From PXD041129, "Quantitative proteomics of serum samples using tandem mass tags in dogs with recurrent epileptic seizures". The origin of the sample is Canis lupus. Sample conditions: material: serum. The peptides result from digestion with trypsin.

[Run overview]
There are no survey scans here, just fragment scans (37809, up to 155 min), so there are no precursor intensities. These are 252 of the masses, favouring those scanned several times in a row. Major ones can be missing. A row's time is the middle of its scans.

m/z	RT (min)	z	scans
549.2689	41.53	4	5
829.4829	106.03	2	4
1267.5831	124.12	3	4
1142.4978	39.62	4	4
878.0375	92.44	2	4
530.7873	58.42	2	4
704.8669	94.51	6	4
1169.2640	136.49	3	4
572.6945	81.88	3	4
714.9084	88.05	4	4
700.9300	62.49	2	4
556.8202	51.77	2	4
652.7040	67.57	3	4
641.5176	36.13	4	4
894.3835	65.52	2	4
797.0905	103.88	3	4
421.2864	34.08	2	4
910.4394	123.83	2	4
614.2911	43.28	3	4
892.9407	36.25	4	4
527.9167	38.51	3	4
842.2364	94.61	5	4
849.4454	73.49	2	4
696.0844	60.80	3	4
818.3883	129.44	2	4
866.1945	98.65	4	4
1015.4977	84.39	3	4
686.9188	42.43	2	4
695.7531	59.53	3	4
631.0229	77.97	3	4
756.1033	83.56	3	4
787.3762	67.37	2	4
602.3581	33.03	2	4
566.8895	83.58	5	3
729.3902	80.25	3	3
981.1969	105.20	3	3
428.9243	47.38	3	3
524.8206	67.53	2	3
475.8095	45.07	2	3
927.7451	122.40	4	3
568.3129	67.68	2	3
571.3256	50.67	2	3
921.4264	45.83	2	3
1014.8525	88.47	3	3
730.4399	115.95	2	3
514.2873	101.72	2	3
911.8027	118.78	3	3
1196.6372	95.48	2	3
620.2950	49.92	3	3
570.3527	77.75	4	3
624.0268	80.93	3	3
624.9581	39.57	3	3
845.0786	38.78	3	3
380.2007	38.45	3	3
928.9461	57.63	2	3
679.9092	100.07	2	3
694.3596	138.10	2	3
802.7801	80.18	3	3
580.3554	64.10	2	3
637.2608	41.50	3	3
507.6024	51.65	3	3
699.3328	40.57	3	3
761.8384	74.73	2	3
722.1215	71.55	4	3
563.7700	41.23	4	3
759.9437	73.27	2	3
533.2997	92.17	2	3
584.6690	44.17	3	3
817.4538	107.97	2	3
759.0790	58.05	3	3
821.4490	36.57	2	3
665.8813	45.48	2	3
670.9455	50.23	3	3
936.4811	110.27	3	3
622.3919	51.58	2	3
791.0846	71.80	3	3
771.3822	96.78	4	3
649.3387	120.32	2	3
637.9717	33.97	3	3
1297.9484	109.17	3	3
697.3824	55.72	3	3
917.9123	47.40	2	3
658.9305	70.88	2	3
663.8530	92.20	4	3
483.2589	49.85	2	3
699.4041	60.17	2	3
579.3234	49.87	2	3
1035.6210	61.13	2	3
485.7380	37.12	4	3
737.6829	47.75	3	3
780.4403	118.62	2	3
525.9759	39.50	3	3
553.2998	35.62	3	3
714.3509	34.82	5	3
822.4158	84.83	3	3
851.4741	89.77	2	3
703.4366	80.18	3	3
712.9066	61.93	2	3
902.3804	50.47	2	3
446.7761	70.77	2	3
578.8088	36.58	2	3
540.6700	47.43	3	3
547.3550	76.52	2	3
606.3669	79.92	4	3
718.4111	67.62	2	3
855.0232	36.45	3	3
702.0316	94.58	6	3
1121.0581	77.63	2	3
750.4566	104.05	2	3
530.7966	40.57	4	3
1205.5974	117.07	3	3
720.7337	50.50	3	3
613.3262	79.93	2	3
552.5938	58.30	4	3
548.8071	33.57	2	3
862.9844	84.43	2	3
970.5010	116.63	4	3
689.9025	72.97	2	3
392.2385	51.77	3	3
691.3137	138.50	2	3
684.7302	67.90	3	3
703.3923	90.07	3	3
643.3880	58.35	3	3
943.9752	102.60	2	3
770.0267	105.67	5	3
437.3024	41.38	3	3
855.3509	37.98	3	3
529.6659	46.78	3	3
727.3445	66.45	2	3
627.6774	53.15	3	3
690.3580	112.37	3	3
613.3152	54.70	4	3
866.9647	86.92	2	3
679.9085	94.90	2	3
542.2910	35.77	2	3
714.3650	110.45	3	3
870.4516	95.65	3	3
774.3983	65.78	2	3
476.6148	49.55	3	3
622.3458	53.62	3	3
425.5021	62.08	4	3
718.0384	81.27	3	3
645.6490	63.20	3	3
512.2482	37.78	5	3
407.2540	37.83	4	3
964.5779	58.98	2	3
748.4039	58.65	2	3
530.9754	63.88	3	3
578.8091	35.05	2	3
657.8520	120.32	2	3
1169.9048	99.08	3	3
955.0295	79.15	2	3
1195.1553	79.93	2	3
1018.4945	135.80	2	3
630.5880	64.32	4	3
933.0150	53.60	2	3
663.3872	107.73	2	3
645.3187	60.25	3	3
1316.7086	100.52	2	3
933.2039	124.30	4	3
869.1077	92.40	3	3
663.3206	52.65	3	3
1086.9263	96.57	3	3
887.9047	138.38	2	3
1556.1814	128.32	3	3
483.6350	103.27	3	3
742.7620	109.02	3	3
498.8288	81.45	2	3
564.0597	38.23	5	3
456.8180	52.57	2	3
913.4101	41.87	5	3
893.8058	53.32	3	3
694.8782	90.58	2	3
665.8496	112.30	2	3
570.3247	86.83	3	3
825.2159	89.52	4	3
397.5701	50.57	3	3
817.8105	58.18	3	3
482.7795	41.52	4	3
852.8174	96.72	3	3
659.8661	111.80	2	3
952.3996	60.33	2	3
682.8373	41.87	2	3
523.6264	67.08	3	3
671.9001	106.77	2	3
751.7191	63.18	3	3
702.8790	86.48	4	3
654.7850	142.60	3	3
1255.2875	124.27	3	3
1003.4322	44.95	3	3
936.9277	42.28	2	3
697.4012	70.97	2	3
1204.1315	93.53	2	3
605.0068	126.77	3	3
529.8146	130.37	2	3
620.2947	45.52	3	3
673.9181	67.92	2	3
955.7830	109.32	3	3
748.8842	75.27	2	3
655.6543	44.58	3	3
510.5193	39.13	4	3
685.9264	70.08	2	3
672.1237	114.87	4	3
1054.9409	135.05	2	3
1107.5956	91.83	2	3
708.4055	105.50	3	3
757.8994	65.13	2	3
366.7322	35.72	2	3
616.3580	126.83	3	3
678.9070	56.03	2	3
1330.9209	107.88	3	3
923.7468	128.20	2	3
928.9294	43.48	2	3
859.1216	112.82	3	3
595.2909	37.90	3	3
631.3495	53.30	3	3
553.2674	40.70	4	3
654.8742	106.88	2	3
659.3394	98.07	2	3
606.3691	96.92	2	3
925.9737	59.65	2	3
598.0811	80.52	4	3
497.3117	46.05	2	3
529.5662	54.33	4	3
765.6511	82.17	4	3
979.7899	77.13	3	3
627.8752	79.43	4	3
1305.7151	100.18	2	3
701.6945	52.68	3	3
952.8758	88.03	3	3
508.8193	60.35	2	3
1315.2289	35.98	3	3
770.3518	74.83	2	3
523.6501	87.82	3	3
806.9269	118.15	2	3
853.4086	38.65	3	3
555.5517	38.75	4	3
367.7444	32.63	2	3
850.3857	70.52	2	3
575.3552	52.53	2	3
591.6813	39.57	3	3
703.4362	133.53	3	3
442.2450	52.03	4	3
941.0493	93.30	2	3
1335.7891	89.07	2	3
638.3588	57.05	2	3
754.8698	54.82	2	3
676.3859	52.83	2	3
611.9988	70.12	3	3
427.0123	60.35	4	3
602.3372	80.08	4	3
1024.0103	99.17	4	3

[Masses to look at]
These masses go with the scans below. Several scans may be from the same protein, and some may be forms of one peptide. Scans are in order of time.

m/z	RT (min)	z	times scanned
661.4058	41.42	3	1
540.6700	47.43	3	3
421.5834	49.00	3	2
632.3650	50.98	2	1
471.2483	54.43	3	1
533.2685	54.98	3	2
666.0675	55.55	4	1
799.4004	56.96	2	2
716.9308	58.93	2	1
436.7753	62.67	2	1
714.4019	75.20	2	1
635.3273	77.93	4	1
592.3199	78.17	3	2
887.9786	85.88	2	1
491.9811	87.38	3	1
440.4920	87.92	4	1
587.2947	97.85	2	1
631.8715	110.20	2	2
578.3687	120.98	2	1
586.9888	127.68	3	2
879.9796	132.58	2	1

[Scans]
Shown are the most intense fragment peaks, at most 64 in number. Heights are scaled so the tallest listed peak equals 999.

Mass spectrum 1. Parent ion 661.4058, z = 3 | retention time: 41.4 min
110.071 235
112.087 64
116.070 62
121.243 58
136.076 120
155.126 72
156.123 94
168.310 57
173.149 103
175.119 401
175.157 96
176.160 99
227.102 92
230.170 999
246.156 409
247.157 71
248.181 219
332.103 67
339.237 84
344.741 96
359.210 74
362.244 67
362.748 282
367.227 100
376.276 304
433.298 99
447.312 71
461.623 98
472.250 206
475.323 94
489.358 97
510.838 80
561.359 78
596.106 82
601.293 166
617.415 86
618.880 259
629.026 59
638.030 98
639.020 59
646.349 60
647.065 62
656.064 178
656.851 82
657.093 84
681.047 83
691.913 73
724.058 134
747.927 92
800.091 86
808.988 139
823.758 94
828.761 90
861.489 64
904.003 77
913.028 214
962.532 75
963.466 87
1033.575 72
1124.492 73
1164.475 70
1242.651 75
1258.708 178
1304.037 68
Marked peaks: 376.28 is y1, 489.36 is y2, 617.42 is y3, 861.49 is y5, 962.53 is y6, 1033.58 is y7, 475.32 is b4²⁺, 510.84 is b5²⁺, 561.36 is b6²⁺, 618.88 is b7²⁺, 110.07 is imm H, 230.17 is cleaved tag
What it could be:
* HK(tmt)PK(tmt)ATDEQLK(tmt) (almost certain)

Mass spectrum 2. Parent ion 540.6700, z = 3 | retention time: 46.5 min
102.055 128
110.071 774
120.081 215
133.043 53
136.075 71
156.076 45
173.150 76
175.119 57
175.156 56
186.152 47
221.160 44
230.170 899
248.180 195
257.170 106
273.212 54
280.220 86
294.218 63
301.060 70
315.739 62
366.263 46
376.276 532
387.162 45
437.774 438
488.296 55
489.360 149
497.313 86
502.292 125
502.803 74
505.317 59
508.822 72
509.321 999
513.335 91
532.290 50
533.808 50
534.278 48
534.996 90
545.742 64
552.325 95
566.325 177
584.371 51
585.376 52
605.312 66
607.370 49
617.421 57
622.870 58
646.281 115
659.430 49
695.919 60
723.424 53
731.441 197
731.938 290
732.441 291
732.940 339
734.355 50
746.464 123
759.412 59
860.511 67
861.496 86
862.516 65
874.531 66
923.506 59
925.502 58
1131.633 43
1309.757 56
Relative to scan 1, the neutral mass is about 362.21 Da lighter. Shared peaks include that scan's y1, y2, y3 and y5. Shifted by that mass, divided by the ion's charge: that scan's b4²⁺ to 294.22 (b1²⁺ here), b7²⁺ to 437.77 (b4²⁺ here).
Marked peaks: 376.28 is y1, 489.36 is y2, 617.42 is y3, 746.46 is y4, 861.50 is y5, 294.22 is b1²⁺, 874.53 is b4, 437.77 is b4²⁺, 502.29 is b5²⁺, 1131.63 is b6, 566.33 is b6²⁺, 622.87 is b7²⁺, 535.00 is precursor-NH3³⁺, 102.06 is imm E, 230.17 is cleaved tag
What it could be:
* (tmt)-K(tmt)ATDEQLK(tmt) (almost certain)

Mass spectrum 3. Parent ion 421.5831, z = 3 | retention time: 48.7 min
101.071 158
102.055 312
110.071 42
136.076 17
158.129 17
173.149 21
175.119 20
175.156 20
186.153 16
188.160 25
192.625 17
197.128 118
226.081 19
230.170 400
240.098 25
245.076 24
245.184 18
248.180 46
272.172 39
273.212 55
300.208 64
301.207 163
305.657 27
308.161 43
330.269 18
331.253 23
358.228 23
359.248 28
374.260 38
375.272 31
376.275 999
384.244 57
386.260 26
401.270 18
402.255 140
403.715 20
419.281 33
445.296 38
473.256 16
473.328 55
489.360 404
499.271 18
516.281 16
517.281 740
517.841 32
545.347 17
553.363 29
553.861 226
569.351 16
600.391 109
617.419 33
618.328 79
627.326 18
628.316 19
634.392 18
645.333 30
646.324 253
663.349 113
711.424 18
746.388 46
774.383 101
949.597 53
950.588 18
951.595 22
Compared with scan 2, the neutral mass is about 357.26 Da lighter. Shared peaks include scan 2's y1, y2 and y3. Moved by the same mass: that scan's b4 to 517.28 (b3 here), b6 to 774.38 (b5 here).
Marked peaks: 376.28 is y1, 489.36 is y2, 245.18 is y2²⁺, 617.42 is y3, 301.21 is b1, 402.26 is b2, 517.28 is b3, 646.32 is b4, 774.38 is b5, 359.25 is y1-NH3, 600.39 is y3-NH3, 473.26 is y6-NH3²⁺, 384.24 is b2-H2O, 499.27 is b3-H2O, 628.32 is b4-H2O, 273.21 is a1, 374.26 is a2, 618.33 is a4, 746.39 is a5, 245.08 is internal DE, 101.07 is imm Q, 102.06 is imm E, 230.17 is cleaved tag
What it could be:
* (tmt)-ATDEQLK(tmt) (almost certain)

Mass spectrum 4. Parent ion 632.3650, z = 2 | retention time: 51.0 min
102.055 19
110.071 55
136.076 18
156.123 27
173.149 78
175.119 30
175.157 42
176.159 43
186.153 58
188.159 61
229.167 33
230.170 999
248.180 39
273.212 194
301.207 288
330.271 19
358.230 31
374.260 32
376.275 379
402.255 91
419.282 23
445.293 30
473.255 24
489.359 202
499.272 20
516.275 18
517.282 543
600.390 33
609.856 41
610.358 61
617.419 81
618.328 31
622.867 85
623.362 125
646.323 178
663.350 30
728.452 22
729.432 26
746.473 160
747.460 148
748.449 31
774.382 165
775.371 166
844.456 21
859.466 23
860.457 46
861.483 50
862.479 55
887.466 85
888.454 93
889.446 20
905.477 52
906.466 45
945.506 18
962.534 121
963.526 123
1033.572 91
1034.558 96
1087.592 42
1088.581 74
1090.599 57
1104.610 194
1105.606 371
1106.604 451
Marked peaks: 376.28 is y1, 489.36 is y2, 617.42 is y3, 861.48 is y5, 962.53 is y6, 301.21 is b1, 402.26 is b2, 517.28 is b3, 646.32 is b4, 774.38 is b5, 887.47 is b6, 600.39 is y3-NH3, 728.45 is y4-H2O, 729.43 is y4-NH3, 844.46 is y5-NH3, 945.51 is y6-NH3, 473.26 is y6-NH3²⁺, 499.27 is b3-H2O, 273.21 is a1, 374.26 is a2, 618.33 is a4, 859.47 is a6, 622.87 is precursor-H2O²⁺, 623.36 is precursor-NH3²⁺, 102.06 is imm E, 230.17 is cleaved tag, 862.48 is y5+i
What it could be:
* (tmt)-ATDEQLK(tmt) with an M+1 precursor (highly likely)

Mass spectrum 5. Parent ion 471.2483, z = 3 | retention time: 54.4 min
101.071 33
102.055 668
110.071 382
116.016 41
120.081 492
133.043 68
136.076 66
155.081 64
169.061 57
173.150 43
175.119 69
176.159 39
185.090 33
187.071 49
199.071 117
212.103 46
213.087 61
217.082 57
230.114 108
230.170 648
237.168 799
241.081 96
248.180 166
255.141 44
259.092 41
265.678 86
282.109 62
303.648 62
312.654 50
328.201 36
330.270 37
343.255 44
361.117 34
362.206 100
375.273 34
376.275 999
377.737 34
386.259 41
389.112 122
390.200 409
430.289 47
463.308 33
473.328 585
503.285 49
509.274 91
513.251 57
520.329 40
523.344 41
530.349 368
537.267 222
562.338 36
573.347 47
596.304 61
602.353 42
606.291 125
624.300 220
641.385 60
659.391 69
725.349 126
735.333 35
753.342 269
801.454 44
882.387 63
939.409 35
Marked peaks: 376.28 is y1, 473.33 is y2, 237.17 is y2²⁺, 530.35 is y3, 265.68 is y3²⁺, 659.39 is y4, 390.20 is b1, 537.27 is b2, 624.30 is b3, 753.34 is b4, 882.39 is b5, 939.41 is b6, 641.39 is y4-H2O, 606.29 is b3-H2O, 735.33 is b4-H2O, 362.21 is a1, 509.27 is a2, 596.30 is a3, 725.35 is a4, 155.08 is internal GP, 169.06 is internal EG-H2O, 187.07 is internal EG, 199.07 is internal SE-H2O, 217.08 is internal SE, 241.08 is internal EE-H2O, 259.09 is internal EE, 102.06 is imm E, 120.08 is imm F, 133.04 is imm C(cam), 230.17 is cleaved tag
What it could be:
* (tmt)-C(cam)FSEEGPK(tmt) (almost certain)

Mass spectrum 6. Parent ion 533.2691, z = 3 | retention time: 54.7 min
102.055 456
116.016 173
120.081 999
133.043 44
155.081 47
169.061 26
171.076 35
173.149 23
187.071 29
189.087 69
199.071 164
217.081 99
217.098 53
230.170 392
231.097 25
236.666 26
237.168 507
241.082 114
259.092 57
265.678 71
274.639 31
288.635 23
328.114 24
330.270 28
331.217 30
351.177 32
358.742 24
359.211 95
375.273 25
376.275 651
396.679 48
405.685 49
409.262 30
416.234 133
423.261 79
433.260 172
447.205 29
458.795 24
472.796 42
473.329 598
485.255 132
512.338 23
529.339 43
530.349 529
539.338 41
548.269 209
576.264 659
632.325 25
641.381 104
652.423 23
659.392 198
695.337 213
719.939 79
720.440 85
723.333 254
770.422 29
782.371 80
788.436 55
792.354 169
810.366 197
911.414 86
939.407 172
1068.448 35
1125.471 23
Compared with scan 5, the neutral mass is about 186.06 Da heavier. The peaks in common include scan 5's y1, y2, y2²⁺, y3, y3²⁺ and y4. Moved by the same mass: scan 5's b1 to 576.26 (b3 here), b2 to 723.33 (b4 here), b3 to 810.37 (b5 here), b4 to 939.41 (b6 here), b5 to 1068.45 (b7 here).
Marked peaks: 376.28 is y1, 473.33 is y2, 237.17 is y2²⁺, 530.35 is y3, 265.68 is y3²⁺, 659.39 is y4, 788.44 is y5, 359.21 is b1, 416.23 is b2, 576.26 is b3, 723.33 is b4, 810.37 is b5, 939.41 is b6, 1068.45 is b7, 1125.47 is b8, 512.34 is y3-H2O, 641.38 is y4-H2O, 770.42 is y5-H2O, 792.35 is b5-H2O, 331.22 is a1, 548.27 is a3, 695.34 is a4, 782.37 is a5, 911.41 is a6, 155.08 is internal GP, 169.06 is internal EG-H2O, 187.07 is internal EG, 189.09 is internal SE-CO, 199.07 is internal SE-H2O, 217.08 is internal SE, 231.10 is internal EE-CO, 241.08 is internal EE-H2O, 259.09 is internal EE, 102.06 is imm E, 120.08 is imm F, 133.04 is imm C(cam), 230.17 is cleaved tag
What it could be:
* (tmt)-EGC(cam)FSEEGPK(tmt) (almost certain)

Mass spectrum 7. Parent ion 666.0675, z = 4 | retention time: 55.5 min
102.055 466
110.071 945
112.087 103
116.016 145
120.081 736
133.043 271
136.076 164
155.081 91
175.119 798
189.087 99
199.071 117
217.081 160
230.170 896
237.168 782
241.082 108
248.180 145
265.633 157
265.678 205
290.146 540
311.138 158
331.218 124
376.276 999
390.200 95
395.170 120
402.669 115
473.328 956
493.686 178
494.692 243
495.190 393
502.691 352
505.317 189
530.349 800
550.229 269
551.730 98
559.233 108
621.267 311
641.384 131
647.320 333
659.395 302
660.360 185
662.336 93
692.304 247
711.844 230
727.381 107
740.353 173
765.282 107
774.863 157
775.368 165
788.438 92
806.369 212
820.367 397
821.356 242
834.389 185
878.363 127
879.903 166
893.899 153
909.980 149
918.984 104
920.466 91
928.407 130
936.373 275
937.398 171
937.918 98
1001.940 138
Relative to scan 6, the neutral mass is about 1063.46 Da heavier. The peaks in common include scan 6's y1, y2, y2²⁺, y3, y3²⁺, y4 and y5.
Marked peaks: 376.28 is y1, 473.33 is y2, 237.17 is y2²⁺, 530.35 is y3, 265.68 is y3²⁺, 659.40 is y4, 788.44 is y5, 390.20 is b1, 550.23 is b2, 621.27 is b3, 692.30 is b4, 821.36 is b5, 936.37 is b6, 647.32 is b7²⁺, 711.84 is b8²⁺, 740.35 is b9²⁺, 820.37 is b10²⁺, 893.90 is b11²⁺, 1001.94 is b13²⁺, 641.38 is y4-H2O, 928.41 is b12-H2O²⁺, 155.08 is internal GP, 189.09 is internal SE-CO, 199.07 is internal SE-H2O, 217.08 is internal SE, 102.06 is imm E, 120.08 is imm F, 133.04 is imm C(cam), 230.17 is cleaved tag
What it could be:
* (tmt)-C(cam)C(cam)AAEN(deam)K(tmt)EGC(cam)FSEEGPK(tmt) (almost certain)

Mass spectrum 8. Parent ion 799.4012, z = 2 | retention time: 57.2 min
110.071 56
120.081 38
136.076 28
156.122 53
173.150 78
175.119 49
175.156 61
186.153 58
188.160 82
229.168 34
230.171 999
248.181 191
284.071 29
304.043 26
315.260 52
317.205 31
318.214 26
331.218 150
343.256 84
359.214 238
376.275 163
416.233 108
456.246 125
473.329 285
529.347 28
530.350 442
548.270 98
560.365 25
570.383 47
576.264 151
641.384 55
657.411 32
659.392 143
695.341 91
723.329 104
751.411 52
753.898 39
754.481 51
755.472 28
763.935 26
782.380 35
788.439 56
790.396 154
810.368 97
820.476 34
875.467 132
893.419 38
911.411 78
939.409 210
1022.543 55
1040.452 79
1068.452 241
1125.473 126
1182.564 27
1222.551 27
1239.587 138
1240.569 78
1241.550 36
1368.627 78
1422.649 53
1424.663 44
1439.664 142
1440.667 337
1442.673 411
The same neutral mass as scan 6, in a different charge state, but 2 min later. Shared peaks include that scan's b6, b7, b8, y1, y2, y3, y4 and y5.
Marked peaks: 376.28 is y1, 473.33 is y2, 530.35 is y3, 659.39 is y4, 788.44 is y5, 875.47 is y6, 1022.54 is y7, 1182.56 is y8, 1239.59 is y9, 359.21 is b1, 416.23 is b2, 576.26 is b3, 723.33 is b4, 810.37 is b5, 939.41 is b6, 1068.45 is b7, 1125.47 is b8, 641.38 is y4-H2O, 1222.55 is y9-NH3, 331.22 is a1, 548.27 is a3, 695.34 is a4, 911.41 is a6, 1040.45 is a7, 790.40 is precursor-H2O²⁺, 120.08 is imm F, 230.17 is cleaved tag
What it could be:
* (tmt)-EGC(cam)FSEEGPK(tmt) (almost certain)

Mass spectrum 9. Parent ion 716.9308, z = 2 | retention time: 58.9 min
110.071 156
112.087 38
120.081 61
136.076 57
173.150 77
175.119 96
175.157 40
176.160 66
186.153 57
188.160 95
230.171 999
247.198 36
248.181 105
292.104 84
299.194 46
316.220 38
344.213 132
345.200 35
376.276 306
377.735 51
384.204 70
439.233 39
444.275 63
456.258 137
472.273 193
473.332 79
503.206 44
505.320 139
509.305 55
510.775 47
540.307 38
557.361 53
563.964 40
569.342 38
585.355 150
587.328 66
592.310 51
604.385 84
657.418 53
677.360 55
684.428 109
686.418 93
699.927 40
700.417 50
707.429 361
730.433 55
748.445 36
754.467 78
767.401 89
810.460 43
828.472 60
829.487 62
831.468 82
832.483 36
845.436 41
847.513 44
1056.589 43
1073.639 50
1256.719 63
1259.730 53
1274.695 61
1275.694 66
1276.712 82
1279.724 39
Marked peaks: none made
What it could be: unknown

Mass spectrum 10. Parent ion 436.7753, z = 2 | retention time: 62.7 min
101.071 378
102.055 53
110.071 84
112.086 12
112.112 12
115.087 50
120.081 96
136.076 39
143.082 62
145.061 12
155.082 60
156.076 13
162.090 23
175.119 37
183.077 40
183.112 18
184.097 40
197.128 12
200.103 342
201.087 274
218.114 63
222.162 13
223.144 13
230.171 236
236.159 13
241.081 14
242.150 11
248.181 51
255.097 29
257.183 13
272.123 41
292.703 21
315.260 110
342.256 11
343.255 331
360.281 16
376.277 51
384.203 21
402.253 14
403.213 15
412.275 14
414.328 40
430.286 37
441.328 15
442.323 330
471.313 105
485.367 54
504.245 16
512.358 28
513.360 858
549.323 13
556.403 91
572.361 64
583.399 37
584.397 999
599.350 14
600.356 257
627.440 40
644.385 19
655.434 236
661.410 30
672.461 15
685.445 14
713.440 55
Marked peaks: 218.11 is y2, 343.26 is b1, 442.32 is b2, 513.36 is b3, 584.40 is b4, 655.43 is b5, 200.10 is y2-H2O, 201.09 is y2-NH3, 272.12 is y3-NH3, 315.26 is a1, 414.33 is a2, 485.37 is a3, 556.40 is a4, 627.44 is a5, 115.09 is internal AA-CO, 143.08 is internal AA, 242.15 is internal VAA, 101.07 is imm Q, 230.17 is cleaved tag
What it could be:
* (tmt)-LVAAAQA (highly likely)

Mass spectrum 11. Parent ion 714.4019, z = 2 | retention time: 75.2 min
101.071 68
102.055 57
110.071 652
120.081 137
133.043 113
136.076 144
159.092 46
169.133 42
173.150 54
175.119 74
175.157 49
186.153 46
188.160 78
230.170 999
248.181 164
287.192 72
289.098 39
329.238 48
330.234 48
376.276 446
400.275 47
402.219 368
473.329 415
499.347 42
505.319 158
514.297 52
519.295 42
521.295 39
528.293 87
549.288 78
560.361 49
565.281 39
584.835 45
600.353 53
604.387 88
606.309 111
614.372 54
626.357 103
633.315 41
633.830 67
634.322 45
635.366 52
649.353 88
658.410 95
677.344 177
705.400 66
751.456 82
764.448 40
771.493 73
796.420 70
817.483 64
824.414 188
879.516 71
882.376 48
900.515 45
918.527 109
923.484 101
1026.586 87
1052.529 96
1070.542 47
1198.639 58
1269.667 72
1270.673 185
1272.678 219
Marked peaks: 376.28 is y1, 505.32 is y2, 604.39 is y3, 751.46 is y4, 879.52 is y6, 1026.59 is y7, 287.19 is b1, 402.22 is b2, 549.29 is b3, 606.31 is b4, 677.34 is b5, 824.41 is b6, 923.48 is b7, 1052.53 is b8, 521.30 is a3, 649.35 is a5, 796.42 is a6, 705.40 is precursor-H2O²⁺, 102.06 is imm E, 120.08 is imm F, 230.17 is cleaved tag
What it could be:
* (tmt)-GDFGAFVEK(tmt) (almost certain)

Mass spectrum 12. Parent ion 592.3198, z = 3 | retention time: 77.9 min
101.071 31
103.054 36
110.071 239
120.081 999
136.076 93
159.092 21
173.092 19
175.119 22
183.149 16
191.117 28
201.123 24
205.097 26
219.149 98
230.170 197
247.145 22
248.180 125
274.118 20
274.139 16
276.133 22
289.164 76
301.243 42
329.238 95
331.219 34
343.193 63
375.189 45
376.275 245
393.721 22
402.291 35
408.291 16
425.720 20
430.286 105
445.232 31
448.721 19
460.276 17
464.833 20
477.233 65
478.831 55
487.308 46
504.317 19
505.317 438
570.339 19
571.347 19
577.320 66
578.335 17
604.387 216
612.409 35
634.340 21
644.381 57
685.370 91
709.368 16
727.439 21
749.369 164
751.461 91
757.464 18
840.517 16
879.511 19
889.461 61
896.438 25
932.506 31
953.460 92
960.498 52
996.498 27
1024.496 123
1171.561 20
Compared with scan 11, this peptide measures about 347.15 Da heavier. Shared peaks include scan 11's y1, y2, y3, y4 and y6. Shifted by that mass: that scan's b1 to 634.34 (b4 here), b2 to 749.37 (b5 here), b3 to 896.44 (b6 here), b4 to 953.46 (b7 here), b5 to 1024.50 (b8 here).
Marked peaks: 376.28 is y1, 505.32 is y2, 604.39 is y3, 751.46 is y4, 879.51 is y6, 331.22 is b1, 430.29 is b2, 577.32 is b3, 634.34 is b4, 749.37 is b5, 896.44 is b6, 953.46 is b7, 1024.50 is b8, 1171.56 is b9, 487.31 is y2-H2O, 685.37 is b5-CH4SO, 889.46 is b7-CH4SO, 960.50 is b8-CH4SO, 402.29 is a2, 996.50 is a8, 205.10 is internal FG, 219.15 is internal FV-CO, 247.15 is internal FV, 276.13 is internal FGA, 120.08 is imm F, 230.17 is cleaved tag
What it could be:
* (tmt)-TVM(ox)GDFGAFVEK(tmt) (almost certain)

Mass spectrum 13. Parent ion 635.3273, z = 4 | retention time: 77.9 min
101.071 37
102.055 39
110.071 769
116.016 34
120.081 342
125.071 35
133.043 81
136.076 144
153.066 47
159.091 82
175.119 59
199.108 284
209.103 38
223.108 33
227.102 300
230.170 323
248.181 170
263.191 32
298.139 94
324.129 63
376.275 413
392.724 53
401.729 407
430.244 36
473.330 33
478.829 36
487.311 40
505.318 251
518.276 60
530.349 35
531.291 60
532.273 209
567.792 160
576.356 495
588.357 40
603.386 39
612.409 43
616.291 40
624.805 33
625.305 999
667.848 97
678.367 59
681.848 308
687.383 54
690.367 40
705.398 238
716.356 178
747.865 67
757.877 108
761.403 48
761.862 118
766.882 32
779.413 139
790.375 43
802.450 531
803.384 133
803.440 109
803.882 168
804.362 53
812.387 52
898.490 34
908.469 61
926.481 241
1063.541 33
Marked peaks: 376.28 is y1, 505.32 is y2, 576.36 is y3, 705.40 is y4, 802.45 is y5, 401.73 is y5²⁺, 678.37 is b4, 779.41 is b5, 926.48 is b6, 1063.54 is b7, 532.27 is b7²⁺, 567.79 is b8²⁺, 625.31 is b9²⁺, 681.85 is b10²⁺, 761.86 is b11²⁺, 812.39 is b12²⁺, 487.31 is y2-H2O, 687.38 is y4-H2O, 392.72 is y5-H2O²⁺, 761.40 is b5-H2O, 908.47 is b6-H2O, 803.38 is b12-H2O²⁺, 898.49 is a6, 199.11 is internal PE-CO, 209.10 is internal HA, 227.10 is internal PE, 298.14 is internal PEA, 324.13 is internal HAD, 102.06 is imm E, 110.07 is imm H, 120.08 is imm F, 133.04 is imm C(cam), 230.17 is cleaved tag, 803.88 is b12-H2O²⁺+i
What it could be:
* (tmt)-AETFTFHADLC(cam)TLPEAEK(tmt) (almost certain)

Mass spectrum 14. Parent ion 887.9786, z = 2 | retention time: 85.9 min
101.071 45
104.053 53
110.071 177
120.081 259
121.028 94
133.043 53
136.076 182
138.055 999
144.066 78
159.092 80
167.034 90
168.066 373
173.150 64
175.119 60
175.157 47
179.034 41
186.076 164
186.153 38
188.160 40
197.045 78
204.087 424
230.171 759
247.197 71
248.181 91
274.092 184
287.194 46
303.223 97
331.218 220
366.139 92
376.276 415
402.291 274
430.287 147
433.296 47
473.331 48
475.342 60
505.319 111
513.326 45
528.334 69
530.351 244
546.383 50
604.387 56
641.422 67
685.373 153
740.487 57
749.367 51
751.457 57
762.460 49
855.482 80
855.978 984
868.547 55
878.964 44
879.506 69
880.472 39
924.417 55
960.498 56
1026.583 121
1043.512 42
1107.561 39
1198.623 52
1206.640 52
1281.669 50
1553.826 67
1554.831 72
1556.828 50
The same neutral mass as scan 12, at another charge, but 8 min later. The peaks in common include that scan's b1, b2, b5, y1, y2, y3, y4 and y6.
Marked peaks: 376.28 is y1, 505.32 is y2, 604.39 is y3, 751.46 is y4, 879.51 is y6, 1026.58 is y7, 1198.62 is y9, 331.22 is b1, 430.29 is b2, 749.37 is b5, 1281.67 is y10-CH4SO, 513.33 is b3-CH4SO, 685.37 is b5-CH4SO, 960.50 is b8-CH4SO, 1107.56 is b9-CH4SO, 1206.64 is b10-CH4SO, 303.22 is a1, 402.29 is a2, 855.98 is precursor-CH4SO²⁺, 878.96 is precursor-H2O²⁺, 104.05 is imm M, 120.08 is imm F, 230.17 is cleaved tag
What it could be:
* (tmt)-TVM(ox)GDFGAFVEK(tmt) (almost certain)

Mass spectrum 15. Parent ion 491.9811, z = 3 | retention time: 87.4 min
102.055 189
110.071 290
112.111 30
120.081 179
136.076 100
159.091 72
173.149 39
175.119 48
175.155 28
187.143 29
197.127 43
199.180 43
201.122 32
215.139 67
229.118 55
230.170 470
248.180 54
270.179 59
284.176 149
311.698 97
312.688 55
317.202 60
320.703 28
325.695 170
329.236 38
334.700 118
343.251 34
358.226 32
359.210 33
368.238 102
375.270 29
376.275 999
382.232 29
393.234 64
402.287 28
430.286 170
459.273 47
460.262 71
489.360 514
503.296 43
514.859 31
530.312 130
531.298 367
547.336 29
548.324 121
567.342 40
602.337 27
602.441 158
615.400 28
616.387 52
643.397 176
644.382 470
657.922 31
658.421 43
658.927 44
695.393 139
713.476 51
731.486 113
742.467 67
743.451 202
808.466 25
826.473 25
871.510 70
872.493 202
Marked peaks: 376.28 is y1, 489.36 is y2, 602.44 is y3, 731.49 is y4, 359.21 is b1, 460.26 is b2, 531.30 is b3, 644.38 is b4, 743.45 is b5, 872.49 is b6, 713.48 is y4-H2O, 616.39 is a4, 201.12 is internal VE-CO, 229.12 is internal VE, 102.06 is imm E, 230.17 is cleaved tag
What it could be:
* (tmt)-Q(deam)TALVELLK(tmt) (highly likely)

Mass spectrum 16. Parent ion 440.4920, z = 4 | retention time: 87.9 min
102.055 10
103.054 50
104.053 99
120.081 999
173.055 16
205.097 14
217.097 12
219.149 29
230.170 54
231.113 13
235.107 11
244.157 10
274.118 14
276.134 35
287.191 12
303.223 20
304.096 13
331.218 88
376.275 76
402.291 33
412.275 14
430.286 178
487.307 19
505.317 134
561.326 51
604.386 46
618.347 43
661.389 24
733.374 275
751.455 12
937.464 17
Relative to scan 12, the neutral mass is about 16.00 Da lighter. Recurring here: scan 12's b1, b2, y1, y2, y3 and y4. Moved by the same mass: scan 12's b3 to 561.33, b4 to 618.35, b5 to 733.37, b7 to 937.46.
Marked peaks: 376.28 is y1, 505.32 is y2, 604.39 is y3, 751.46 is y4, 331.22 is b1, 430.29 is b2, 561.33 is b3, 618.35 is b4, 733.37 is b5, 937.46 is b7, 487.31 is y2-H2O, 244.16 is y2-H2O²⁺, 412.28 is b2-H2O, 303.22 is a1, 402.29 is a2, 173.06 is internal GD, 205.10 is internal FG, 276.13 is internal FGA, 304.10 is internal MGD, 102.06 is imm E, 104.05 is imm M, 120.08 is imm F, 230.17 is cleaved tag
What it could be:
* (tmt)-TVMGDFGAFVEK(tmt) (almost certain)

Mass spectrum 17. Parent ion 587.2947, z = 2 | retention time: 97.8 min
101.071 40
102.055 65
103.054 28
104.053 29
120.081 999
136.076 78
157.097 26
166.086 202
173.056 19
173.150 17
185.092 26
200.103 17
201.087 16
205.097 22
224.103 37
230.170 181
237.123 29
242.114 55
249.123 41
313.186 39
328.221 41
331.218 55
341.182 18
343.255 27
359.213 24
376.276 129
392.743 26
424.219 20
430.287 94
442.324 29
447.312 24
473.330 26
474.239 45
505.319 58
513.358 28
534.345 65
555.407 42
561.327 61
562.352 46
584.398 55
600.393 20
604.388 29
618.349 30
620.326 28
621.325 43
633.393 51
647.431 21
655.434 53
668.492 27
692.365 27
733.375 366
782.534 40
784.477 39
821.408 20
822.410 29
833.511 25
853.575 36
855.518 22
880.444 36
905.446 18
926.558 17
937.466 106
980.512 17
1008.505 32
Relative to scan 16, the neutral mass is about 585.36 Da lighter. Shared peaks include that scan's b1, b2, b3, b4, b5 and b7. Moved by the same mass: that scan's y4 to 166.09 (y1 here).
Marked peaks: 166.09 is y1, 237.12 is y2, 331.22 is b1, 430.29 is b2, 561.33 is b3, 618.35 is b4, 733.38 is b5, 880.44 is b6, 937.47 is b7, 1008.51 is b8, 980.51 is a8, 173.06 is internal GD, 205.10 is internal FG, 104.05 is imm M, 120.08 is imm F, 230.17 is cleaved tag
What it could be:
* (tmt)-TVMGDFGAF (almost certain)

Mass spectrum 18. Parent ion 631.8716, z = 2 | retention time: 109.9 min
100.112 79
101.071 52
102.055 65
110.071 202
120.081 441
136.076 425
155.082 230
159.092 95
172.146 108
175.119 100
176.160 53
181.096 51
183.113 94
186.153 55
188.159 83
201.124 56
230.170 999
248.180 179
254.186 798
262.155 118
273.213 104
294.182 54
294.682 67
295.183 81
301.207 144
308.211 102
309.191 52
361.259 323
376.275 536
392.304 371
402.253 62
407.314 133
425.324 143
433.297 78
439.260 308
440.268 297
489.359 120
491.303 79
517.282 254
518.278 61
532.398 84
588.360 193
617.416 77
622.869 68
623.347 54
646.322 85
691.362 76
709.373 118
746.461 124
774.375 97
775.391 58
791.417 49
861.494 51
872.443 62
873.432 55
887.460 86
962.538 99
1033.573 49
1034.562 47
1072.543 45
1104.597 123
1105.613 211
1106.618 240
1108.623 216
Same neutral mass as scan 3, in a different charge state, but 61 min later. Recurring here: scan 3's b1, b2, b3, b4, b5, y1, y2 and y3.
Marked peaks: 376.28 is y1, 489.36 is y2, 617.42 is y3, 746.46 is y4, 861.49 is y5, 962.54 is y6, 301.21 is b1, 402.25 is b2, 517.28 is b3, 646.32 is b4, 774.38 is b5, 887.46 is b6, 273.21 is a1, 622.87 is precursor-H2O²⁺, 623.35 is precursor-NH3²⁺, 101.07 is imm Q, 102.06 is imm E, 230.17 is cleaved tag
What it could be:
* (tmt)-ATDEQLK(tmt) (almost certain)

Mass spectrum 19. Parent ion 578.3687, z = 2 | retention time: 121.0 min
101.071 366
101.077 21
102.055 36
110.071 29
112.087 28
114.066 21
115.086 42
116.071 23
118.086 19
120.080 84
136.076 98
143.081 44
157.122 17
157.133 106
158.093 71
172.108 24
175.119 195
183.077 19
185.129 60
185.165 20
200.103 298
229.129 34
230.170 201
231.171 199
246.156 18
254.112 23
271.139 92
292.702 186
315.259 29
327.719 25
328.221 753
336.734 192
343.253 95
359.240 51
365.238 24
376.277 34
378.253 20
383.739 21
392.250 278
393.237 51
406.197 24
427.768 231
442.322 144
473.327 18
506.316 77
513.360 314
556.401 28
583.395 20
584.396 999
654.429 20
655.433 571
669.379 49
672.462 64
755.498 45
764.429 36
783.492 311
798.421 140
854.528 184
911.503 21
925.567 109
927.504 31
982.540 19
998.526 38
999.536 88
Relative to scan 10, the neutral mass is about 283.19 Da heavier. The peaks in common include that scan's b1, b2, b3, b4 and b5.
Marked peaks: 118.09 is y1, 231.17 is y2, 343.25 is b1, 442.32 is b2, 513.36 is b3, 584.40 is b4, 655.43 is b5, 783.49 is b6, 854.53 is b7, 925.57 is b8, 315.26 is a1, 556.40 is a4, 755.50 is a6, 271.14 is internal AAQ, 101.07 is imm Q, 230.17 is cleaved tag
What it could be:
* (tmt)-LVAAAQAALV (almost certain)

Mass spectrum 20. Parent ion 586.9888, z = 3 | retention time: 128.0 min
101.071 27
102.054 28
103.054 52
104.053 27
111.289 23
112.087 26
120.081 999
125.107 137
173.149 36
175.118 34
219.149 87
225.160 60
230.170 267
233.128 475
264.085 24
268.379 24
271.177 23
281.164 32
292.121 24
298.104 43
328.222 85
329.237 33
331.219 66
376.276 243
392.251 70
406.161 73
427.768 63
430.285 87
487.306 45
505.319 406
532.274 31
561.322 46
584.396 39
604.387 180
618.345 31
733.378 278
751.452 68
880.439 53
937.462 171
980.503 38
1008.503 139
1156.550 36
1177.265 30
Same neutral mass as scan 16, at another charge, but 40 min later. The peaks in common include that scan's b3, b4, b5, b7, y1, y2, y3 and y4.
Marked peaks: 376.28 is y1, 505.32 is y2, 604.39 is y3, 751.45 is y4, 331.22 is b1, 430.29 is b2, 561.32 is b3, 618.35 is b4, 733.38 is b5, 880.44 is b6, 937.46 is b7, 1008.50 is b8, 487.31 is y2-H2O, 980.50 is a8, 102.05 is imm E, 104.05 is imm M, 120.08 is imm F, 230.17 is cleaved tag
What it could be:
* (tmt)-TVMGDFGAFVEK(tmt) (almost certain)

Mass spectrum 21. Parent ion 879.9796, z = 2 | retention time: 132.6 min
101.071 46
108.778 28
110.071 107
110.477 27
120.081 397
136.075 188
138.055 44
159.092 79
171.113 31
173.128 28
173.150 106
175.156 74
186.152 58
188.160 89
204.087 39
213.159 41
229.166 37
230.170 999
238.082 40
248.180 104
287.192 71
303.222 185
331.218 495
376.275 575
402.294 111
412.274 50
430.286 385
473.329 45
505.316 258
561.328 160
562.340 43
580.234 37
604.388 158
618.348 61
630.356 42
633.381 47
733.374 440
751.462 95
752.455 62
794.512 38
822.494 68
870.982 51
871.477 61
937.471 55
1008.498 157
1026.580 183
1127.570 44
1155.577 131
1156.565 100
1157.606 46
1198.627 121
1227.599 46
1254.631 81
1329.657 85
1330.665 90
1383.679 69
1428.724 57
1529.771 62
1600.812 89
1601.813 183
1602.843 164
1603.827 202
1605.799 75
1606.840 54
The same neutral mass as scan 20, in a different charge state, but 5 min later. Shared peaks include that scan's b4, b5, b7, b8, y1, y2, y3 and y4.
Marked peaks: 376.28 is y1, 505.32 is y2, 604.39 is y3, 751.46 is y4, 822.49 is y5, 1026.58 is y7, 1198.63 is y9, 1329.66 is y10, 1428.72 is y11, 331.22 is b1, 430.29 is b2, 561.33 is b3, 618.35 is b4, 733.37 is b5, 937.47 is b7, 1008.50 is b8, 1155.58 is b9, 1254.63 is b10, 1383.68 is b11, 412.27 is b2-H2O, 303.22 is a1, 402.29 is a2, 1127.57 is a9, 870.98 is precursor-H2O²⁺, 871.48 is precursor-NH3²⁺, 120.08 is imm F, 230.17 is cleaved tag, 1330.67 is y10+i
What it could be:
* (tmt)-TVMGDFGAFVEK(tmt) (almost certain)

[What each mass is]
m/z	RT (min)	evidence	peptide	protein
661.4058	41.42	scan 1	HK(tmt)PK(tmt)ATDEQLK(tmt)	ALB
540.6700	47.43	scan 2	(tmt)-K(tmt)ATDEQLK(tmt)	ALB
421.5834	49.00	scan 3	(tmt)-ATDEQLK(tmt)	ALB
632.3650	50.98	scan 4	(tmt)-ATDEQLK(tmt) with an M+1 precursor	ALB
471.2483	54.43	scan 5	(tmt)-C(cam)FSEEGPK(tmt)	ALB
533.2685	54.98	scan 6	(tmt)-EGC(cam)FSEEGPK(tmt)	ALB
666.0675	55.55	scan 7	(tmt)-C(cam)C(cam)AAEN(deam)K(tmt)EGC(cam)FSEEGPK(tmt)	ALB
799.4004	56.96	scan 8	(tmt)-EGC(cam)FSEEGPK(tmt)	ALB
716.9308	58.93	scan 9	unlabelled	-
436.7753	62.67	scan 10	(tmt)-LVAAAQA	ALB
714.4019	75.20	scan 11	(tmt)-GDFGAFVEK(tmt)	ALB
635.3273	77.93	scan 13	(tmt)-AETFTFHADLC(cam)TLPEAEK(tmt)	ALB
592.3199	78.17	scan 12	(tmt)-TVM(ox)GDFGAFVEK(tmt)	ALB
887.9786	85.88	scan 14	(tmt)-TVM(ox)GDFGAFVEK(tmt)	ALB
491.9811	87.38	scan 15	(tmt)-Q(deam)TALVELLK(tmt)	ALB
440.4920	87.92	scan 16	(tmt)-TVMGDFGAFVEK(tmt)	ALB
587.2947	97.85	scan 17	(tmt)-TVMGDFGAF	ALB
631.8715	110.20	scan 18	(tmt)-ATDEQLK(tmt)	ALB
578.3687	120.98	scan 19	(tmt)-LVAAAQAALV	ALB
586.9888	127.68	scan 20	(tmt)-TVMGDFGAFVEK(tmt)	ALB
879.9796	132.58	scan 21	(tmt)-TVMGDFGAFVEK(tmt)	ALB

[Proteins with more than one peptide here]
- Scans 1, 2, 3, 4, 5, 6, 7, 8, 10, 11, 12, 13, 14, 15, 16, 17, 18, 19, 20 and 21: 13 peptides of Albumin (ALB, P49822). These scans cover residues 528-545 and 550-608 of its 608 residues.